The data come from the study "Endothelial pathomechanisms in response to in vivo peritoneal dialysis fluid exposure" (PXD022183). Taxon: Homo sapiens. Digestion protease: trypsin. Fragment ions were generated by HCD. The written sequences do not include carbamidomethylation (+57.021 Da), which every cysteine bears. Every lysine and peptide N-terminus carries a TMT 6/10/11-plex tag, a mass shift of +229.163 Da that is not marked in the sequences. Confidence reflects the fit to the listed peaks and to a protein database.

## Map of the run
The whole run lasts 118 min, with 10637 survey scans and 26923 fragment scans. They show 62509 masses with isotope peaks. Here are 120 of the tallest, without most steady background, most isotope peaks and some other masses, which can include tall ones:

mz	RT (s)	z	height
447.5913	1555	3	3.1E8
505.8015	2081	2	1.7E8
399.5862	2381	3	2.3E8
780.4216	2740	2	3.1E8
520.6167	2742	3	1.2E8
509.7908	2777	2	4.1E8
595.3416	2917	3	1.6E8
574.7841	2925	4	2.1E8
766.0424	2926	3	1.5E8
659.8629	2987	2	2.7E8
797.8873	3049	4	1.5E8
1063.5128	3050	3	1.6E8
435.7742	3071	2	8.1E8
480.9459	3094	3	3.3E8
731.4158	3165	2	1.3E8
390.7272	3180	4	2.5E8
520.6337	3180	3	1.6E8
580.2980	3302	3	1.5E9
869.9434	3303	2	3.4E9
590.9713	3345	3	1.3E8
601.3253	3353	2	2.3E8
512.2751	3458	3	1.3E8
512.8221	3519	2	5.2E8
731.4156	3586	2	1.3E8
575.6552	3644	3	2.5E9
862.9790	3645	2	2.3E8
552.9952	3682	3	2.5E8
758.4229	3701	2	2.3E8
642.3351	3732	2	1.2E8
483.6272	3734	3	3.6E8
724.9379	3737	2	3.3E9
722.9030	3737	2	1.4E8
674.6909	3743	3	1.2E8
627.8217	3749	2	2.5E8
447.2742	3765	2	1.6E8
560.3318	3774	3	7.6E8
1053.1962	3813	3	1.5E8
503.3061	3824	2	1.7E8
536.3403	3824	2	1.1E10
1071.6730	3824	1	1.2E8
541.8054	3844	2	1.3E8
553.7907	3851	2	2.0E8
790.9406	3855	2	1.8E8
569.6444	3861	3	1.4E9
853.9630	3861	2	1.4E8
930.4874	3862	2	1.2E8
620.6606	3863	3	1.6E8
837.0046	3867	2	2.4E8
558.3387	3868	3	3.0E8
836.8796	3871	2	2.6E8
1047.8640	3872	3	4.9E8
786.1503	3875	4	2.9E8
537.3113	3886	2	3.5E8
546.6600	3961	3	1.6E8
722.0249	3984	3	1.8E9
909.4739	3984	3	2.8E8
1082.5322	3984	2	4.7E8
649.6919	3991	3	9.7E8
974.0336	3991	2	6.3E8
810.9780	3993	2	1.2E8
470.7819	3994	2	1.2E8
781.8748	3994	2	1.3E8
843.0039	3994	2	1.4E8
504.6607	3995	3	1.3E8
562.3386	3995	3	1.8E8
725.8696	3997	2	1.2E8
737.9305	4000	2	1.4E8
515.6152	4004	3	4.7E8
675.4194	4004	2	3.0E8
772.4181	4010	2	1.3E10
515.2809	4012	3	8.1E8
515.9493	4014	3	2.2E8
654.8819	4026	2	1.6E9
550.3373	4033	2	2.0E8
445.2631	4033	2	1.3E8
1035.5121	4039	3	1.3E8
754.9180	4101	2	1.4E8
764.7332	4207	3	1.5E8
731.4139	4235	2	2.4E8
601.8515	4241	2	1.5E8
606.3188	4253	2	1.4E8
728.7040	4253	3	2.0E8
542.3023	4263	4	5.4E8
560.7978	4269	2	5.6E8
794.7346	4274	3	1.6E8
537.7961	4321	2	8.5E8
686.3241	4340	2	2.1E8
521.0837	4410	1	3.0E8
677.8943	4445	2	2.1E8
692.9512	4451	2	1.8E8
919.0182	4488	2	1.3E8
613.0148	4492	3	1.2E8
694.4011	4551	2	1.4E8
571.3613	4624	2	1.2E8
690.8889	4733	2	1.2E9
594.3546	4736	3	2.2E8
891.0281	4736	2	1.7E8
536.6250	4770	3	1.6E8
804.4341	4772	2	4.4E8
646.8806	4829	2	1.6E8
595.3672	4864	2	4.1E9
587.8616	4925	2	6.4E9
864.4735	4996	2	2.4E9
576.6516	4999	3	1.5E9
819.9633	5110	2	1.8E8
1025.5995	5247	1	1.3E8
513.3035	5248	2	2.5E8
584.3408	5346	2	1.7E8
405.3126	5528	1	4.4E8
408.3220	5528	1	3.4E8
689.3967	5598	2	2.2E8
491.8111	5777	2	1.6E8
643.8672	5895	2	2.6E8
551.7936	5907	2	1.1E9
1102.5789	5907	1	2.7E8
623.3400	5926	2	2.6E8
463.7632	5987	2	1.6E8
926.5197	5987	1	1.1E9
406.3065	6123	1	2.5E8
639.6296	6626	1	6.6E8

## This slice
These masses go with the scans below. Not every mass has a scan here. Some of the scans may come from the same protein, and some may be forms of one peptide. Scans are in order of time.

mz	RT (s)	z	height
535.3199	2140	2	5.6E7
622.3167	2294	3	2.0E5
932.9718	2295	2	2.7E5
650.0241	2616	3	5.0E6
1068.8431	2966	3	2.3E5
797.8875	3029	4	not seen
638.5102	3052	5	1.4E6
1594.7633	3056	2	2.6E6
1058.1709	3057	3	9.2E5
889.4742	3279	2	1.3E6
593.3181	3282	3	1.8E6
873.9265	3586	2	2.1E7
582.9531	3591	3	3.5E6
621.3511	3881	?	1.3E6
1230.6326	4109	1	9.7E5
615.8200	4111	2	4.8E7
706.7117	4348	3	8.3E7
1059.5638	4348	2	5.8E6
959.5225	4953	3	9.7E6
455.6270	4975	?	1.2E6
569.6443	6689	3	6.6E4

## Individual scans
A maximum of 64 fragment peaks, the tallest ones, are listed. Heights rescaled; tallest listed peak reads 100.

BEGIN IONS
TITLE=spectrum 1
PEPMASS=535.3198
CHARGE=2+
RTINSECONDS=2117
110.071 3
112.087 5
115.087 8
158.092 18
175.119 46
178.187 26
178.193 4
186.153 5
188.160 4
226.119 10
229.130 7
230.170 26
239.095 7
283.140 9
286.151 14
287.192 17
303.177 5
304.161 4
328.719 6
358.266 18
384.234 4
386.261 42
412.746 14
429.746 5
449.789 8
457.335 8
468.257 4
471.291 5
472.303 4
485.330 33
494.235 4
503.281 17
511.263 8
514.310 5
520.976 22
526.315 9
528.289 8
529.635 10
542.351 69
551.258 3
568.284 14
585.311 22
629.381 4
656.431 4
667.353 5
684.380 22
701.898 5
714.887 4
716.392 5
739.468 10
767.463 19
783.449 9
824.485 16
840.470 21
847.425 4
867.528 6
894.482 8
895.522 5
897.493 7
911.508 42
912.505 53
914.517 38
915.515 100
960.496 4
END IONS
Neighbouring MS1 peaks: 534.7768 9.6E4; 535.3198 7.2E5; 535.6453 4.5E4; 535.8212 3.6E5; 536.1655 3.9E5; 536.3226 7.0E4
Candidate: GVVGPQGAR (99%)
Source protein: Collagen alpha-2(I) chain (COL1A2, P08123)
Annotated peaks: y1 175.119; y3 303.177; y5 528.289; y6 585.311; y7 684.380; y8 783.449; b1 287.192; b2 386.261; b3 485.330; b4 542.351; b6 767.463; b7 824.485; b8 895.522; y1-NH3 158.092; y2-NH3 229.130; y3-NH3 286.151; y5-NH3 511.263; y6-NH3 568.284; y7-NH3 667.353; a2 358.266; a3 457.335; a6 739.468; a8 867.528; prec-H2O 2+ 526.315; int. PQ 226.119; int. GPQ 283.140; immonium R-NH3 112.087; whole tag 230.170

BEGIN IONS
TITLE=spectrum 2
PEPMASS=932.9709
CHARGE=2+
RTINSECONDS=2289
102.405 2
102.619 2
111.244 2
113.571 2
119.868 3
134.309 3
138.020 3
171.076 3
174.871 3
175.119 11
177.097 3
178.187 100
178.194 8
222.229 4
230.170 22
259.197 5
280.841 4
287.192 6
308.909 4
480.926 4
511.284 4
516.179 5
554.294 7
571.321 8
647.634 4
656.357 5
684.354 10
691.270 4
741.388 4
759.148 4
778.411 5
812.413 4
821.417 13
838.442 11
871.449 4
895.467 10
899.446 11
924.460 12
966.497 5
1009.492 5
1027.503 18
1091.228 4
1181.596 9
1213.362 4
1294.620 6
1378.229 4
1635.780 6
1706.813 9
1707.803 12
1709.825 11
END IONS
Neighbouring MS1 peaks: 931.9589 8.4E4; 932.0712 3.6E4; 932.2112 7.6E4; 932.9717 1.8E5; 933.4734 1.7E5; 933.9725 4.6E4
Candidate: GPNGEAGSAGPP(+15.99)GP(+15.99)P(+15.99)GLR (75%)
Source protein: Collagen alpha-2(I) chain (COL1A2, P08123), if the peptide is right
Annotated peaks: y1 175.119; y5 571.321; y7 741.388; y8 838.442; y9 895.467; y10 966.497; y13 1181.596; b1 287.192; b5 684.354; b7 812.413; b8 899.446; b10 1027.503; b13 1294.620; y5-NH3 554.294; y8-NH3 821.417; b10-H2O 1009.492; a1 259.197; a5 656.357; a8 871.449; prec-NH3 2+ 924.460; whole tag 230.170

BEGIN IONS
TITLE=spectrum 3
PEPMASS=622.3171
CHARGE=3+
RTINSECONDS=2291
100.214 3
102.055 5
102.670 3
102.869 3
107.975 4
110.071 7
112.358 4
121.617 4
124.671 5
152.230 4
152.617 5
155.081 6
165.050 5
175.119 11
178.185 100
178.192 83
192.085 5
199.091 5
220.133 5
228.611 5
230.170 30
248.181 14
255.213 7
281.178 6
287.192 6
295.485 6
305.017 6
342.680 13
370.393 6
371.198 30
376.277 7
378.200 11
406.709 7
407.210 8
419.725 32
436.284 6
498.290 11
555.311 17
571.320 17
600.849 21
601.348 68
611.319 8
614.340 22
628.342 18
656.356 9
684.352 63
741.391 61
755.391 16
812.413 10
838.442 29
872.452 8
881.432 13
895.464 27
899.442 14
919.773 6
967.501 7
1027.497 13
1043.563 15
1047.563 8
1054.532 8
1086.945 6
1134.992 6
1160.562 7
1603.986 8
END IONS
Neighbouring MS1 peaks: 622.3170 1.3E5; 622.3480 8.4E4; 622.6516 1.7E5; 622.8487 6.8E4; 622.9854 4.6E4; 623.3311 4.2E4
Candidate: GPNGEAGSAGPP(+15.99)GP(+15.99)P(+15.99)GLR (75%)
Source protein: Collagen alpha-2(I) chain (COL1A2, P08123), if the peptide is right
Annotated peaks: y1 175.119; y5 571.320; y6 628.342; y7 741.391; y7 2+ 371.198; y8 838.442; y8 2+ 419.725; y9 895.464; b1 287.192; b3 498.290; b4 555.311; b5 684.352; b6 755.391; b7 812.413; b8 899.442; b10 1027.497; y6-NH3 611.319; b8-H2O 881.432; a5 656.356; int. GP 155.081; immonium E 102.055; whole tag 230.170

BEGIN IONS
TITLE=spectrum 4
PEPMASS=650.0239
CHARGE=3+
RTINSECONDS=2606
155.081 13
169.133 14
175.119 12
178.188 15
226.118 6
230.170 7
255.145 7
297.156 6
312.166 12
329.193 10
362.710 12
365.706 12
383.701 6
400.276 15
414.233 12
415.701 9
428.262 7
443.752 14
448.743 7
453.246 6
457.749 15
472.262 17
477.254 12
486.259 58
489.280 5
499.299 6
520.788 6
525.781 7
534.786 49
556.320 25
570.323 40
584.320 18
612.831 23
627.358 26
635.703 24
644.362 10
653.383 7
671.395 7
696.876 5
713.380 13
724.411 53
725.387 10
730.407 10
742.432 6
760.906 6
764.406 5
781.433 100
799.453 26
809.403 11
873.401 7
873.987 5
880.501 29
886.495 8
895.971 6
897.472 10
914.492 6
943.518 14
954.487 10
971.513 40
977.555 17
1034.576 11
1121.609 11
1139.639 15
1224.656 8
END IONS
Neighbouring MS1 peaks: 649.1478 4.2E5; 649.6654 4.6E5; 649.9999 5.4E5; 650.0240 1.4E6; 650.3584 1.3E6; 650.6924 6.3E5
Candidate: RGETGPSGPVGPAGAVGPR (99%)
Source protein: Collagen alpha-2(I) chain (COL1A2, P08123)
Annotated peaks: y1 175.119; y3 329.193; y4 428.262; y5 499.299; y6 556.320; y7 627.358; y8 724.411; y8 2+ 362.710; y9 781.433; y10 880.501; y11 977.555; y11 2+ 489.280; y12 1034.576; y13 1121.609; b5 730.407; b5 2+ 365.706; b6 2+ 414.233; b7 914.492; b7 2+ 457.749; b8 971.513; b8 2+ 486.259; b9 2+ 534.786; b10 2+ 584.320; b11 1224.656; b11 2+ 612.831; b13 2+ 696.876; b14 2+ 725.387; b15 2+ 760.906; y2-NH3 255.145; y3-NH3 312.166; y9-NH3 764.406; b5-NH3 713.380; b7-NH3 897.472; b7-H2O 2+ 448.743; b8-NH3 954.487; b8-H2O 2+ 477.254; b9-H2O 2+ 525.781; a7 886.495; a8 943.518; int. GP 155.081; int. GPA 226.118; int. PAGA 297.156; int. PAGAVG 453.246; whole tag 230.170

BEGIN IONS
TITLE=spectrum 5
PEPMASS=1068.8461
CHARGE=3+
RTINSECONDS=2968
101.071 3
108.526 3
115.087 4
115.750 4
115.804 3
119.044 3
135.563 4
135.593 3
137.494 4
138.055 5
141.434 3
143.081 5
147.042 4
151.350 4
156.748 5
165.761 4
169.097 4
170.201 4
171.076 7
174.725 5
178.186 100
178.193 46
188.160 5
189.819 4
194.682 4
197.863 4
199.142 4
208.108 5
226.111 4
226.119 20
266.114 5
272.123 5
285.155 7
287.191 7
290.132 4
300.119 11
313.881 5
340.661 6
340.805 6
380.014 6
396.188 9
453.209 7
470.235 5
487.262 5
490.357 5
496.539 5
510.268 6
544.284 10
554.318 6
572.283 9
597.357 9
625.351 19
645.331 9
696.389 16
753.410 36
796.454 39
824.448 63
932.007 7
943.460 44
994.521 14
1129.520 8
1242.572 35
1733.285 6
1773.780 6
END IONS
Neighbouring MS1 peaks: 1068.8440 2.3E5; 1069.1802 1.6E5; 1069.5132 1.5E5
Candidate: GPP(+15.99)GAAGAP(+15.99)GPQGFQGPAGEP(+15.99)GEP(+15.99)GQTGP(+15.99)AGAR (35%)
Source protein: Collagen alpha-2(I) chain (COL1A2, P08123), if the peptide is right
Annotated peaks: y5 487.262; y6 544.284; y7 645.331; y10 943.460; y12 1129.520; y13 1242.572; b1 287.191; b4 554.318; b5 625.351; b6 696.389; b7 753.410; b8 824.448; b10 994.521; y5-NH3 470.235; a5 597.357; a8 796.454; int. GPA 226.119; int. TGP(+15.99) 272.123; int. GEP(+15.99) 300.119; int. P(+15.99)GPQ 396.188; int. P(+15.99)GPQG 453.209; immonium Q 101.071

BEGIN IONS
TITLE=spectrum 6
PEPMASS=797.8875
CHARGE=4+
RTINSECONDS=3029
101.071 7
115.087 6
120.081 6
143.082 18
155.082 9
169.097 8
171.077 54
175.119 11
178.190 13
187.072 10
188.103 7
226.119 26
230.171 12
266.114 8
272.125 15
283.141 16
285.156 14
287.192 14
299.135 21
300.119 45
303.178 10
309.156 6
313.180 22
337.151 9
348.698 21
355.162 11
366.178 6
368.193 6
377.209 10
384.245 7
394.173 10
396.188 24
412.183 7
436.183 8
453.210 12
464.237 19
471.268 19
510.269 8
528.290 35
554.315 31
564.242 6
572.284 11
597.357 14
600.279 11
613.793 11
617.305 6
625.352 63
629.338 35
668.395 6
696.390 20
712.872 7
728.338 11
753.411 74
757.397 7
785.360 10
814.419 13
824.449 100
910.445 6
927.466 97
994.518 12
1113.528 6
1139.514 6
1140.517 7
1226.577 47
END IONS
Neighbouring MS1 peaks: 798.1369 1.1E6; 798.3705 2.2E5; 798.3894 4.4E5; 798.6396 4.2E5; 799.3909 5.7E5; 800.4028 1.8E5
Candidate: GPP(+15.99)GAAGAP(+15.99)GPQGFQGPAGEP(+15.99)GEP(+15.99)GQTGPAGAR (70%)
Source protein: Collagen alpha-2(I) chain (COL1A2, P08123), if the peptide is right
Annotated peaks: y1 175.119; y3 303.178; y5 471.268; y6 528.290; y7 629.338; y8 757.397; y9 814.419; y10 927.466; y10 2+ 464.237; y12 1113.528; y13 1226.577; y13 2+ 613.793; b1 287.192; b2 384.245; b4 554.315; b5 625.352; b6 696.390; b7 753.411; b8 824.449; b10 994.518; y10-NH3 910.445; a5 597.357; a6 668.395; int. AA-CO 115.087; int. AA 143.082; int. GP 155.082; int. PA 169.097; int. P(+15.99)G 171.077; int. GE 187.072; int. PQ 226.119; int. GPQ 283.141; int. P(+15.99)GQ 299.135; int. GEP(+15.99) 300.119; int. PAGE 355.162; int. P(+15.99)GPQ 396.188; int. P(+15.99)GPQG 453.210; int. P(+15.99)GPQGF 600.279; immonium Q 101.071; immonium F 120.081; whole tag 230.171

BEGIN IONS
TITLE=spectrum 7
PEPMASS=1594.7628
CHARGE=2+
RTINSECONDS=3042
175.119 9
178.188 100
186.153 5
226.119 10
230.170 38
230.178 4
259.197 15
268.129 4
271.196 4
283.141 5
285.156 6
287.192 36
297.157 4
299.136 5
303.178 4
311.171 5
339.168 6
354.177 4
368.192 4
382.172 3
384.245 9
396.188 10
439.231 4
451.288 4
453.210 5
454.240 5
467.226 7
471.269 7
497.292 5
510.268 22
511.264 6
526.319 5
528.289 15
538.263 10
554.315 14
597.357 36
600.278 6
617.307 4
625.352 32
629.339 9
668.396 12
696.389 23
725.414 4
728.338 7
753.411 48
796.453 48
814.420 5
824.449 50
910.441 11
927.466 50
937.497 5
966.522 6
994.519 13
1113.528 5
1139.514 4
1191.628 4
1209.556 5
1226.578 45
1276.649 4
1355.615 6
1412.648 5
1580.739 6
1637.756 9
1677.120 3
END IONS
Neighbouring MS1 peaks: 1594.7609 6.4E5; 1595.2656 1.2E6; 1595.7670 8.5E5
Candidate: GPP(+15.99)GAAGAP(+15.99)GPQGFQGPAGEP(+15.99)GEP(+15.99)GQTGPAGAR (75%)
Source protein: Collagen alpha-2(I) chain (COL1A2, P08123), if the peptide is right
Annotated peaks: y1 175.119; y3 303.178; y5 471.269; y6 528.289; y7 629.339; y9 814.420; y10 927.466; y12 1113.528; y13 1226.578; y14 1355.615; y15 1412.648; y17 1580.739; y18 1637.756; b1 287.192; b2 384.245; b3 497.292; b4 554.315; b5 625.352; b6 696.389; b7 753.411; b8 824.449; b9 937.497; b10 994.519; b13 1276.649; y5-NH3 454.240; y6-NH3 511.264; y10-NH3 910.441; y13-NH3 1209.556; a1 259.197; a4 526.319; a5 597.357; a6 668.396; a7 725.414; a8 796.453; a10 966.522; int. PQ 226.119; int. PP(+15.99)G 268.129; int. GPQ 283.141; int. PAGA 297.157; int. P(+15.99)GQ 299.136; int. PP(+15.99)GA 339.168; int. QGPA 354.177; int. P(+15.99)GPQ 396.188; int. P(+15.99)GPQG 453.210; int. PP(+15.99)GAAG 467.226; int. P(+15.99)GPQGF 600.278; whole tag 230.170

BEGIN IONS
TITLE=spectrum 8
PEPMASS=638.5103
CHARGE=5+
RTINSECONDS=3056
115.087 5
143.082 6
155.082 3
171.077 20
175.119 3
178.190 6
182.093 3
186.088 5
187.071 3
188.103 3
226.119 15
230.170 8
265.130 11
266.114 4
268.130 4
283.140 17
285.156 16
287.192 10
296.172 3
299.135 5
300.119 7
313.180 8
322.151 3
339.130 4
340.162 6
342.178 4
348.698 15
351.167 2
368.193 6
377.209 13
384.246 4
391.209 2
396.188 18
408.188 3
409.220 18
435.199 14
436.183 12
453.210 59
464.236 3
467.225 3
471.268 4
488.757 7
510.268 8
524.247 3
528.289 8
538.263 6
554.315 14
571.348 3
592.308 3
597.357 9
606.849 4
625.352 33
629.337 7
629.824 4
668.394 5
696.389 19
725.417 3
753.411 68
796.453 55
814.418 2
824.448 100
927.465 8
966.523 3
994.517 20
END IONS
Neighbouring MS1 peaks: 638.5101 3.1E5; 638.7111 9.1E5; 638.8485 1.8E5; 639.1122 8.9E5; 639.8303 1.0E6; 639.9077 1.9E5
Candidate: GPP(+15.99)GAAGAP(+15.99)GPQGFQGPAGEP(+15.99)GEP(+15.99)GQTGPAGAR (35%)
Source protein: Collagen alpha-2(I) chain (COL1A2, P08123), if the peptide is right
Annotated peaks: y1 175.119; y5 471.268; y6 528.289; y7 629.337; y9 814.418; y10 927.465; y10 2+ 464.236; b1 287.192; b2 384.246; b4 554.315; b5 625.352; b6 696.389; b7 753.411; b8 824.448; b10 994.517; a5 597.357; a6 668.394; a7 725.417; a8 796.453; a10 966.523; int. AA-CO 115.087; int. AA 143.082; int. GP 155.082; int. P(+15.99)G 171.077; int. QG 186.088; int. GE 187.071; int. PQ 226.119; int. PP(+15.99)G 268.130; int. GPQ 283.140; int. P(+15.99)GQ 299.135; int. GEP(+15.99) 300.119; int. GPQG 340.162; int. P(+15.99)GPQ 396.188; int. P(+15.99)GPQG 453.210; int. PP(+15.99)GAAG 467.225; whole tag 230.170

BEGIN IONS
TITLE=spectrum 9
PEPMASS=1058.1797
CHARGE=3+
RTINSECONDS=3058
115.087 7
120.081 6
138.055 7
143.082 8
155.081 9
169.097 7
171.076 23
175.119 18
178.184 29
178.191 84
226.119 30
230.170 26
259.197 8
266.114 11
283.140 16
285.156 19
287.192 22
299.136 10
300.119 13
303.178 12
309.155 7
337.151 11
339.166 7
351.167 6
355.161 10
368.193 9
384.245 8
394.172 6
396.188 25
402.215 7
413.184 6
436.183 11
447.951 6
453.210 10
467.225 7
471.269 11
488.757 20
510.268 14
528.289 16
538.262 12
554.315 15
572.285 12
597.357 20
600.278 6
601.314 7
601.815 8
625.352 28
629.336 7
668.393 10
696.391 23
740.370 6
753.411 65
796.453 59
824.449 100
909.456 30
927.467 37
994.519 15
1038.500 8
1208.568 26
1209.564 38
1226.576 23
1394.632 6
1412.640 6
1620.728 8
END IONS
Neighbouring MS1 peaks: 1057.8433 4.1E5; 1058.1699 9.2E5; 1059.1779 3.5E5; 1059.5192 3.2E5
Candidate: GPP(+15.99)GAAGAPGPQGFQGPAGEP(+15.99)GEP(+15.99)GQTGPAGAR (40%)
Source protein: Collagen alpha-2(I) chain (COL1A2, P08123), if the peptide is right
Annotated peaks: y1 175.119; y3 303.178; y5 471.269; y6 528.289; y7 629.336; y10 927.467; y13 1226.576; y15 1412.640; b1 287.192; b2 384.245; b4 554.315; b5 625.352; b6 696.391; b7 753.411; b8 824.449; y8-NH3 740.370; y10-H2O 909.456; y11-H2O 1038.500; y13-H2O 1208.568; y15-H2O 1394.632; y18-NH3 1620.728; a1 259.197; a5 597.357; a6 668.393; a8 796.453; int. AA-CO 115.087; int. AA 143.082; int. PG 155.081; int. AP 169.097; int. P(+15.99)G 171.076; int. PQ 226.119; int. GPQ 283.140; int. P(+15.99)GQ 299.136; int. GEP(+15.99) 300.119; int. PP(+15.99)GA 339.166; int. PAGE 355.161; int. PP(+15.99)GAAG 467.225; immonium F 120.081; whole tag 230.170; y13-H2O iso1 1209.564

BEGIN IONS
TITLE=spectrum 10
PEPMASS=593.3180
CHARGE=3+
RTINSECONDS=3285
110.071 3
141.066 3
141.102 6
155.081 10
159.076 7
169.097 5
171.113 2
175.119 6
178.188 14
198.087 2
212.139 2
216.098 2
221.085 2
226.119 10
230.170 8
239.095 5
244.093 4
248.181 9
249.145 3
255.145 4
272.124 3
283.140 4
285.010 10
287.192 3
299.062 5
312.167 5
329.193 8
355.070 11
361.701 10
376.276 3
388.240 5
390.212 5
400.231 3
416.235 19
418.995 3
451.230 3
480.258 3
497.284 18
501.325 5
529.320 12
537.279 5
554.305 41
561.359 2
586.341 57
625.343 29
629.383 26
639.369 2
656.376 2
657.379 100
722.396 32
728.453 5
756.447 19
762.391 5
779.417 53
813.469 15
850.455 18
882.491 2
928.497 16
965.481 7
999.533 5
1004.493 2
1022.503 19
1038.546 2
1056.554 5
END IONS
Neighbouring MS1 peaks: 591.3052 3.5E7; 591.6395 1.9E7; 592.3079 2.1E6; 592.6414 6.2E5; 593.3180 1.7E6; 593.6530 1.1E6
Candidate: GEIGAVGN(+0.98)AGPAGPAGPR (99%)
Source protein: Collagen alpha-2(I) chain (COL1A2, P08123)
Annotated peaks: y1 175.119; y3 329.193; y4 400.231; y5 497.284; y5 2+ 249.145; y6 554.305; y7 625.343; y8 722.396; y8 2+ 361.701; y9 779.417; y9 2+ 390.212; y10 850.455; y11 965.481; y12 1022.503; b1 287.192; b2 416.235; b3 529.320; b4 586.341; b5 657.379; b6 756.447; b7 813.469; b8 928.497; b9 999.533; b10 1056.554; y2-NH3 255.145; y3-NH3 312.167; y5-NH3 480.258; y6-NH3 537.279; y9-NH3 762.391; b5-H2O 639.369; b10-H2O 1038.546; a2 388.240; a3 501.325; a5 629.383; a6 728.453; int. PA-CO 141.102; int. GP 155.081; int. PA 169.097; int. IG 171.113; int. AGP 226.119; int. GN(+0.98)A 244.093; int. VGN(+0.98) 272.124; int. GPAG 283.140; int. PAGPAG 451.230; whole tag 230.170

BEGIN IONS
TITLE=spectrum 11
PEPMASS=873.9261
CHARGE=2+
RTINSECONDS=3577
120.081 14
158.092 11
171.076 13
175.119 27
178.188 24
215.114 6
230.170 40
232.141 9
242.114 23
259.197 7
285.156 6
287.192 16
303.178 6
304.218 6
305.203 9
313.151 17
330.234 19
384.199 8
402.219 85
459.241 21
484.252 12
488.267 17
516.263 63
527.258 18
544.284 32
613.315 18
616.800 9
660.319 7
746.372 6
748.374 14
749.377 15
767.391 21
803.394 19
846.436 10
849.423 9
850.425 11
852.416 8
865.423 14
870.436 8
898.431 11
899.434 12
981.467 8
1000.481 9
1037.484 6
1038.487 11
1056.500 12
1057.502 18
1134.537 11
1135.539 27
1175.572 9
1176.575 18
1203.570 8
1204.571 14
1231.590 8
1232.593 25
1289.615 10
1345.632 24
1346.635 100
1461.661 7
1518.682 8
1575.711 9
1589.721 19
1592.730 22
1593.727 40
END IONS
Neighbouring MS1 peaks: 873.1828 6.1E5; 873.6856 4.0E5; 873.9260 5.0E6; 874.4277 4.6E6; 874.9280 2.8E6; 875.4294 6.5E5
Candidate: GDGGPPGMTGFP(+15.99)GAAGR (99%)
Source protein: Collagen alpha-2(I) chain (COL1A2, P08123)
Annotated peaks: y1 175.119; y2 232.141; y3 303.178; y6 544.284; y8 748.374; y9 849.423; y11 1037.484; y12 1134.537; y13 1231.590; y15 1345.632; b1 287.192; b2 402.219; b3 459.241; b4 516.263; b5 613.315; b7 767.391; b8 898.431; b10 1056.500; b11 1203.570; y1-NH3 158.092; y2-NH3 215.114; y6-NH3 527.258; b7-H2O 749.377; b9-H2O 981.467; b10-H2O 1038.487; a1 259.197; a4 488.267; a8 870.436; a11 1175.572; int. P(+15.99)G 171.076; int. P(+15.99)GA 242.114; int. P(+15.99)GAA 313.151; immonium F 120.081; whole tag 230.170; b8 iso1 899.434

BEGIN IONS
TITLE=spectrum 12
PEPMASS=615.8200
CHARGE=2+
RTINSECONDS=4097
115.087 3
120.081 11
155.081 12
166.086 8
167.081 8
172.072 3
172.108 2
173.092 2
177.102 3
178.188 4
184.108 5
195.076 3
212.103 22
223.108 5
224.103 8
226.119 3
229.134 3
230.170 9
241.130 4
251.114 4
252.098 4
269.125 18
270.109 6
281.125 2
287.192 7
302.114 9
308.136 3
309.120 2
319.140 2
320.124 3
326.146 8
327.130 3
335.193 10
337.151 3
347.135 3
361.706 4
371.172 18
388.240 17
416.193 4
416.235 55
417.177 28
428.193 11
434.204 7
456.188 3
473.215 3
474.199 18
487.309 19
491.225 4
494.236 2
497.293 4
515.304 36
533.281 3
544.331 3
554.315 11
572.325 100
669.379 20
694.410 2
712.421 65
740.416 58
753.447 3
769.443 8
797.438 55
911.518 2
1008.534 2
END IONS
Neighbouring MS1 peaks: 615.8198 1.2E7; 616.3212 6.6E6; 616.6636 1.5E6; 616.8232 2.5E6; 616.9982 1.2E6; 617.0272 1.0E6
Candidate: GEVGPAGPNGF (99%)
Source protein: Collagen alpha-2(I) chain (COL1A2, P08123)
Annotated peaks: y1 166.086; y2 223.108; y3 337.151; y4 434.204; y5 491.225; b1 287.192; b2 416.235; b3 515.304; b4 572.325; b5 669.379; b6 740.416; b7 797.438; b9 1008.534; y3-H2O 319.140; y3-NH3 320.124; y4-H2O 416.193; y4-NH3 417.177; y5-NH3 474.199; b3-H2O 497.293; b4-H2O 554.315; a2 388.240; a3 487.309; a4 544.331; a6 712.421; a7 769.443; int. GP 155.081; int. NG 172.072; int. PN-CO 184.108; int. PN 212.103; int. GPA 226.119; int. GPN 269.125; int. GPNG 326.146; int. PAGPNG 494.236; immonium F 120.081; whole tag 230.170

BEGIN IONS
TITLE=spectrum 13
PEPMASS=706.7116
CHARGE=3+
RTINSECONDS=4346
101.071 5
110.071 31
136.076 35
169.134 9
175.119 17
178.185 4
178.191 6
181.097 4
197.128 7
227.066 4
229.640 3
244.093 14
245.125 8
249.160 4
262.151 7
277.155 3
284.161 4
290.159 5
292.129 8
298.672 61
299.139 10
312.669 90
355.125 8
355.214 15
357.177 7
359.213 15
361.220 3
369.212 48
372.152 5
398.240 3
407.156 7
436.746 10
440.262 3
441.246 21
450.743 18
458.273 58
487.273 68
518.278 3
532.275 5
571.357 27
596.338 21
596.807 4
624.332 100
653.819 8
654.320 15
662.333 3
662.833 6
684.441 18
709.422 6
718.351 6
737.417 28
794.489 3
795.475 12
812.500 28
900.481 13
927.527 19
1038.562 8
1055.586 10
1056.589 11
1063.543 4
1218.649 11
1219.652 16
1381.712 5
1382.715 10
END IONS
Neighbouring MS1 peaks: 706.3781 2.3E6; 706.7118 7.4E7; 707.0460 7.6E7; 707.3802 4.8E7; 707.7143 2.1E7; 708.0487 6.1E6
Candidate: EQHLYYQDQLLPVSR (99%)
Source protein: Tryptase beta-2 (TPSB2, P20231) (or a close relative)
Annotated peaks: y1 175.119; y2 262.151; y3 361.220; y4 458.273; y4 2+ 229.640; y5 571.357; y6 684.441; y7 812.500; y8 927.527; y9 1055.586; y10 1218.649; y11 1381.712; b1 359.213; b2 487.273; b3 624.332; b3 2+ 312.669; b4 737.417; b4 2+ 369.212; b5 900.481; b5 2+ 450.743; b6 1063.543; b6 2+ 532.275; b8 2+ 653.819; y2-NH3 245.125; y4-H2O 440.262; y4-NH3 441.246; y7-H2O 794.489; y7-NH3 795.475; y7-NH3 2+ 398.240; y9-NH3 1038.562; a3 596.338; a4 709.422; int. PV-CO 169.134; int. PV 197.128; int. QD 244.093; int. LY-CO 249.160; int. LY 277.155; int. PVS 284.161; int. YQ 292.129; int. DQL 357.177; int. QDQ 372.152; int. YQD 407.156; immonium Q 101.071; immonium H 110.071; immonium Y 136.076; y9 iso1 1056.589; y10 iso1 1219.652

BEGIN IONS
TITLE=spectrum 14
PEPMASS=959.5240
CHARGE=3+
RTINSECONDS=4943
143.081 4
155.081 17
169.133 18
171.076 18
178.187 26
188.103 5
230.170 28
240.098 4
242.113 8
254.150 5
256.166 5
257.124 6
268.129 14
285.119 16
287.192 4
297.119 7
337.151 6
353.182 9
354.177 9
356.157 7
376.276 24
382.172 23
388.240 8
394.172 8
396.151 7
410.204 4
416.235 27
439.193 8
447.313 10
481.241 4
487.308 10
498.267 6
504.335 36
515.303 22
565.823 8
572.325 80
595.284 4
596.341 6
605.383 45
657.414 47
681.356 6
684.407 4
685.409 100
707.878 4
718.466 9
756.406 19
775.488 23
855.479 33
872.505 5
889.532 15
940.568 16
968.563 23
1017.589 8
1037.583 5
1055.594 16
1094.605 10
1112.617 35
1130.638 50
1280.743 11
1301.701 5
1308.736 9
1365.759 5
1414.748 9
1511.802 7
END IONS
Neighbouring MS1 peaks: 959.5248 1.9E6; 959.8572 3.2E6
Candidate: GEVGLP(+15.99)GLSGPVGPP(+15.99)GNP(+15.99)GANGLTGAK (75%)
Source protein: Collagen alpha-2(I) chain (COL1A2, P08123), if the peptide is right
Annotated peaks: y1 376.276; y2 447.313; y3 504.335; y4 605.383; y5 718.466; y6 775.488; y7 889.532; y9 1017.589; y10 1130.638; y10 2+ 565.823; y12 1301.701; y13 1414.748; y13 2+ 707.878; y14 1511.802; y14 2+ 756.406; b1 287.192; b2 416.235; b3 515.303; b4 572.325; b5 685.409; b7 855.479; b8 968.563; b9 1055.594; b10 1112.617; b12 1308.736; b13 1365.759; y7-NH3 872.505; b9-H2O 1037.583; b10-H2O 1094.605; a3 487.308; a5 657.414; a8 940.568; a12 1280.743; int. P(+15.99)G-CO 143.081; int. GP 155.081; int. P(+15.99)G 171.076; int. SGP 242.113; int. GPV 254.150; int. GPP(+15.99) 268.129; int. P(+15.99)GN 285.119; int. NP(+15.99)GA 356.157; int. PP(+15.99)GN 382.172; whole tag 230.170

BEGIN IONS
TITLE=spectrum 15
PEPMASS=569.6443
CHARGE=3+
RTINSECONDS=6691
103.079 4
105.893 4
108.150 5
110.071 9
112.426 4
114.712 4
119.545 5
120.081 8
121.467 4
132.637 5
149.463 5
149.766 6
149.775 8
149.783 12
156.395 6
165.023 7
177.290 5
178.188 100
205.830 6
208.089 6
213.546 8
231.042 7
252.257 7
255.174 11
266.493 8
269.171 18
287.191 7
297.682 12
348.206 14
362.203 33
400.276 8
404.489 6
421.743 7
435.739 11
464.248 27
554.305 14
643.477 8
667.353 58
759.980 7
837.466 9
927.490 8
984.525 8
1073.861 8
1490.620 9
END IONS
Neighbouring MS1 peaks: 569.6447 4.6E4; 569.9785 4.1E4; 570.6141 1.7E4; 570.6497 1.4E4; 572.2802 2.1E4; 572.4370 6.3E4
Candidate: GLHGEFGLP(+15.99)GPAGPR (75%)
Source protein: Collagen alpha-2(I) chain (COL1A2, P08123), if the peptide is right
Annotated peaks: y6 554.305; y7 667.353; y9 837.466; y10 984.525; b1 287.191; b2 400.276; b3 2+ 269.171; b4 2+ 297.682; b5 2+ 362.203; b6 2+ 435.739; b7 927.490; b7 2+ 464.248; immonium H 110.071; immonium F 120.081

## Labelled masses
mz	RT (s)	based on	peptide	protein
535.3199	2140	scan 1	GVVGPQGAR	COL1A2
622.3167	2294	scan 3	GPNGEAGSAGPP(+15.99)GP(+15.99)P(+15.99)GLR (uncertain)	COL1A2, if the peptide is right
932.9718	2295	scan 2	GPNGEAGSAGPP(+15.99)GP(+15.99)P(+15.99)GLR (uncertain)	COL1A2, if the peptide is right
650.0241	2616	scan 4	RGETGPSGPVGPAGAVGPR	COL1A2
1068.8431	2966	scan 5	GPP(+15.99)GAAGAP(+15.99)GPQGFQGPAGEP(+15.99)GEP(+15.99)GQTGP(+15.99)AGAR (only a guess)	COL1A2, if the peptide is right
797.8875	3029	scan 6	GPP(+15.99)GAAGAP(+15.99)GPQGFQGPAGEP(+15.99)GEP(+15.99)GQTGPAGAR (uncertain)	COL1A2, if the peptide is right
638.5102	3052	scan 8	GPP(+15.99)GAAGAP(+15.99)GPQGFQGPAGEP(+15.99)GEP(+15.99)GQTGPAGAR (only a guess)	COL1A2, if the peptide is right
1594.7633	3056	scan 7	GPP(+15.99)GAAGAP(+15.99)GPQGFQGPAGEP(+15.99)GEP(+15.99)GQTGPAGAR (uncertain)	COL1A2, if the peptide is right
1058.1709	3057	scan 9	GPP(+15.99)GAAGAPGPQGFQGPAGEP(+15.99)GEP(+15.99)GQTGPAGAR (only a guess)	COL1A2, if the peptide is right
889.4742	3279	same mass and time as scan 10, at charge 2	GEIGAVGN(+0.98)AGPAGPAGPR	COL1A2
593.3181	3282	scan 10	GEIGAVGN(+0.98)AGPAGPAGPR	COL1A2
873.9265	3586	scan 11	GDGGPPGMTGFP(+15.99)GAAGR	COL1A2
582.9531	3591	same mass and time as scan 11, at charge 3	GDGGPPGMTGFP(+15.99)GAAGR	COL1A2
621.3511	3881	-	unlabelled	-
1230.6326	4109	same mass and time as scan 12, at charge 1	GEVGPAGPNGF	COL1A2
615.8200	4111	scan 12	GEVGPAGPNGF	COL1A2
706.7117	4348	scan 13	EQHLYYQDQLLPVSR	TPSB2 (or a close relative)
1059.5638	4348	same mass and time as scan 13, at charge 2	EQHLYYQDQLLPVSR	TPSB2 (or a close relative)
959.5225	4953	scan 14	GEVGLP(+15.99)GLSGPVGPP(+15.99)GNP(+15.99)GANGLTGAK (uncertain)	COL1A2, if the peptide is right
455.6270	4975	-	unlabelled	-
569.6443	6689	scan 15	GLHGEFGLP(+15.99)GPAGPR (uncertain)	COL1A2, if the peptide is right

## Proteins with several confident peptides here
- Scans 1, 4, 10, 11 and 12: 5 peptides of Collagen alpha-2(I) chain (COL1A2, P08123). These scans cover residues 157-165, 265-282, 715-725, 778-794 and 978-996 of its 1366 residues. Scans 2, 3, 5, 6, 7, 8, 9, 14 and 15 may belong here too.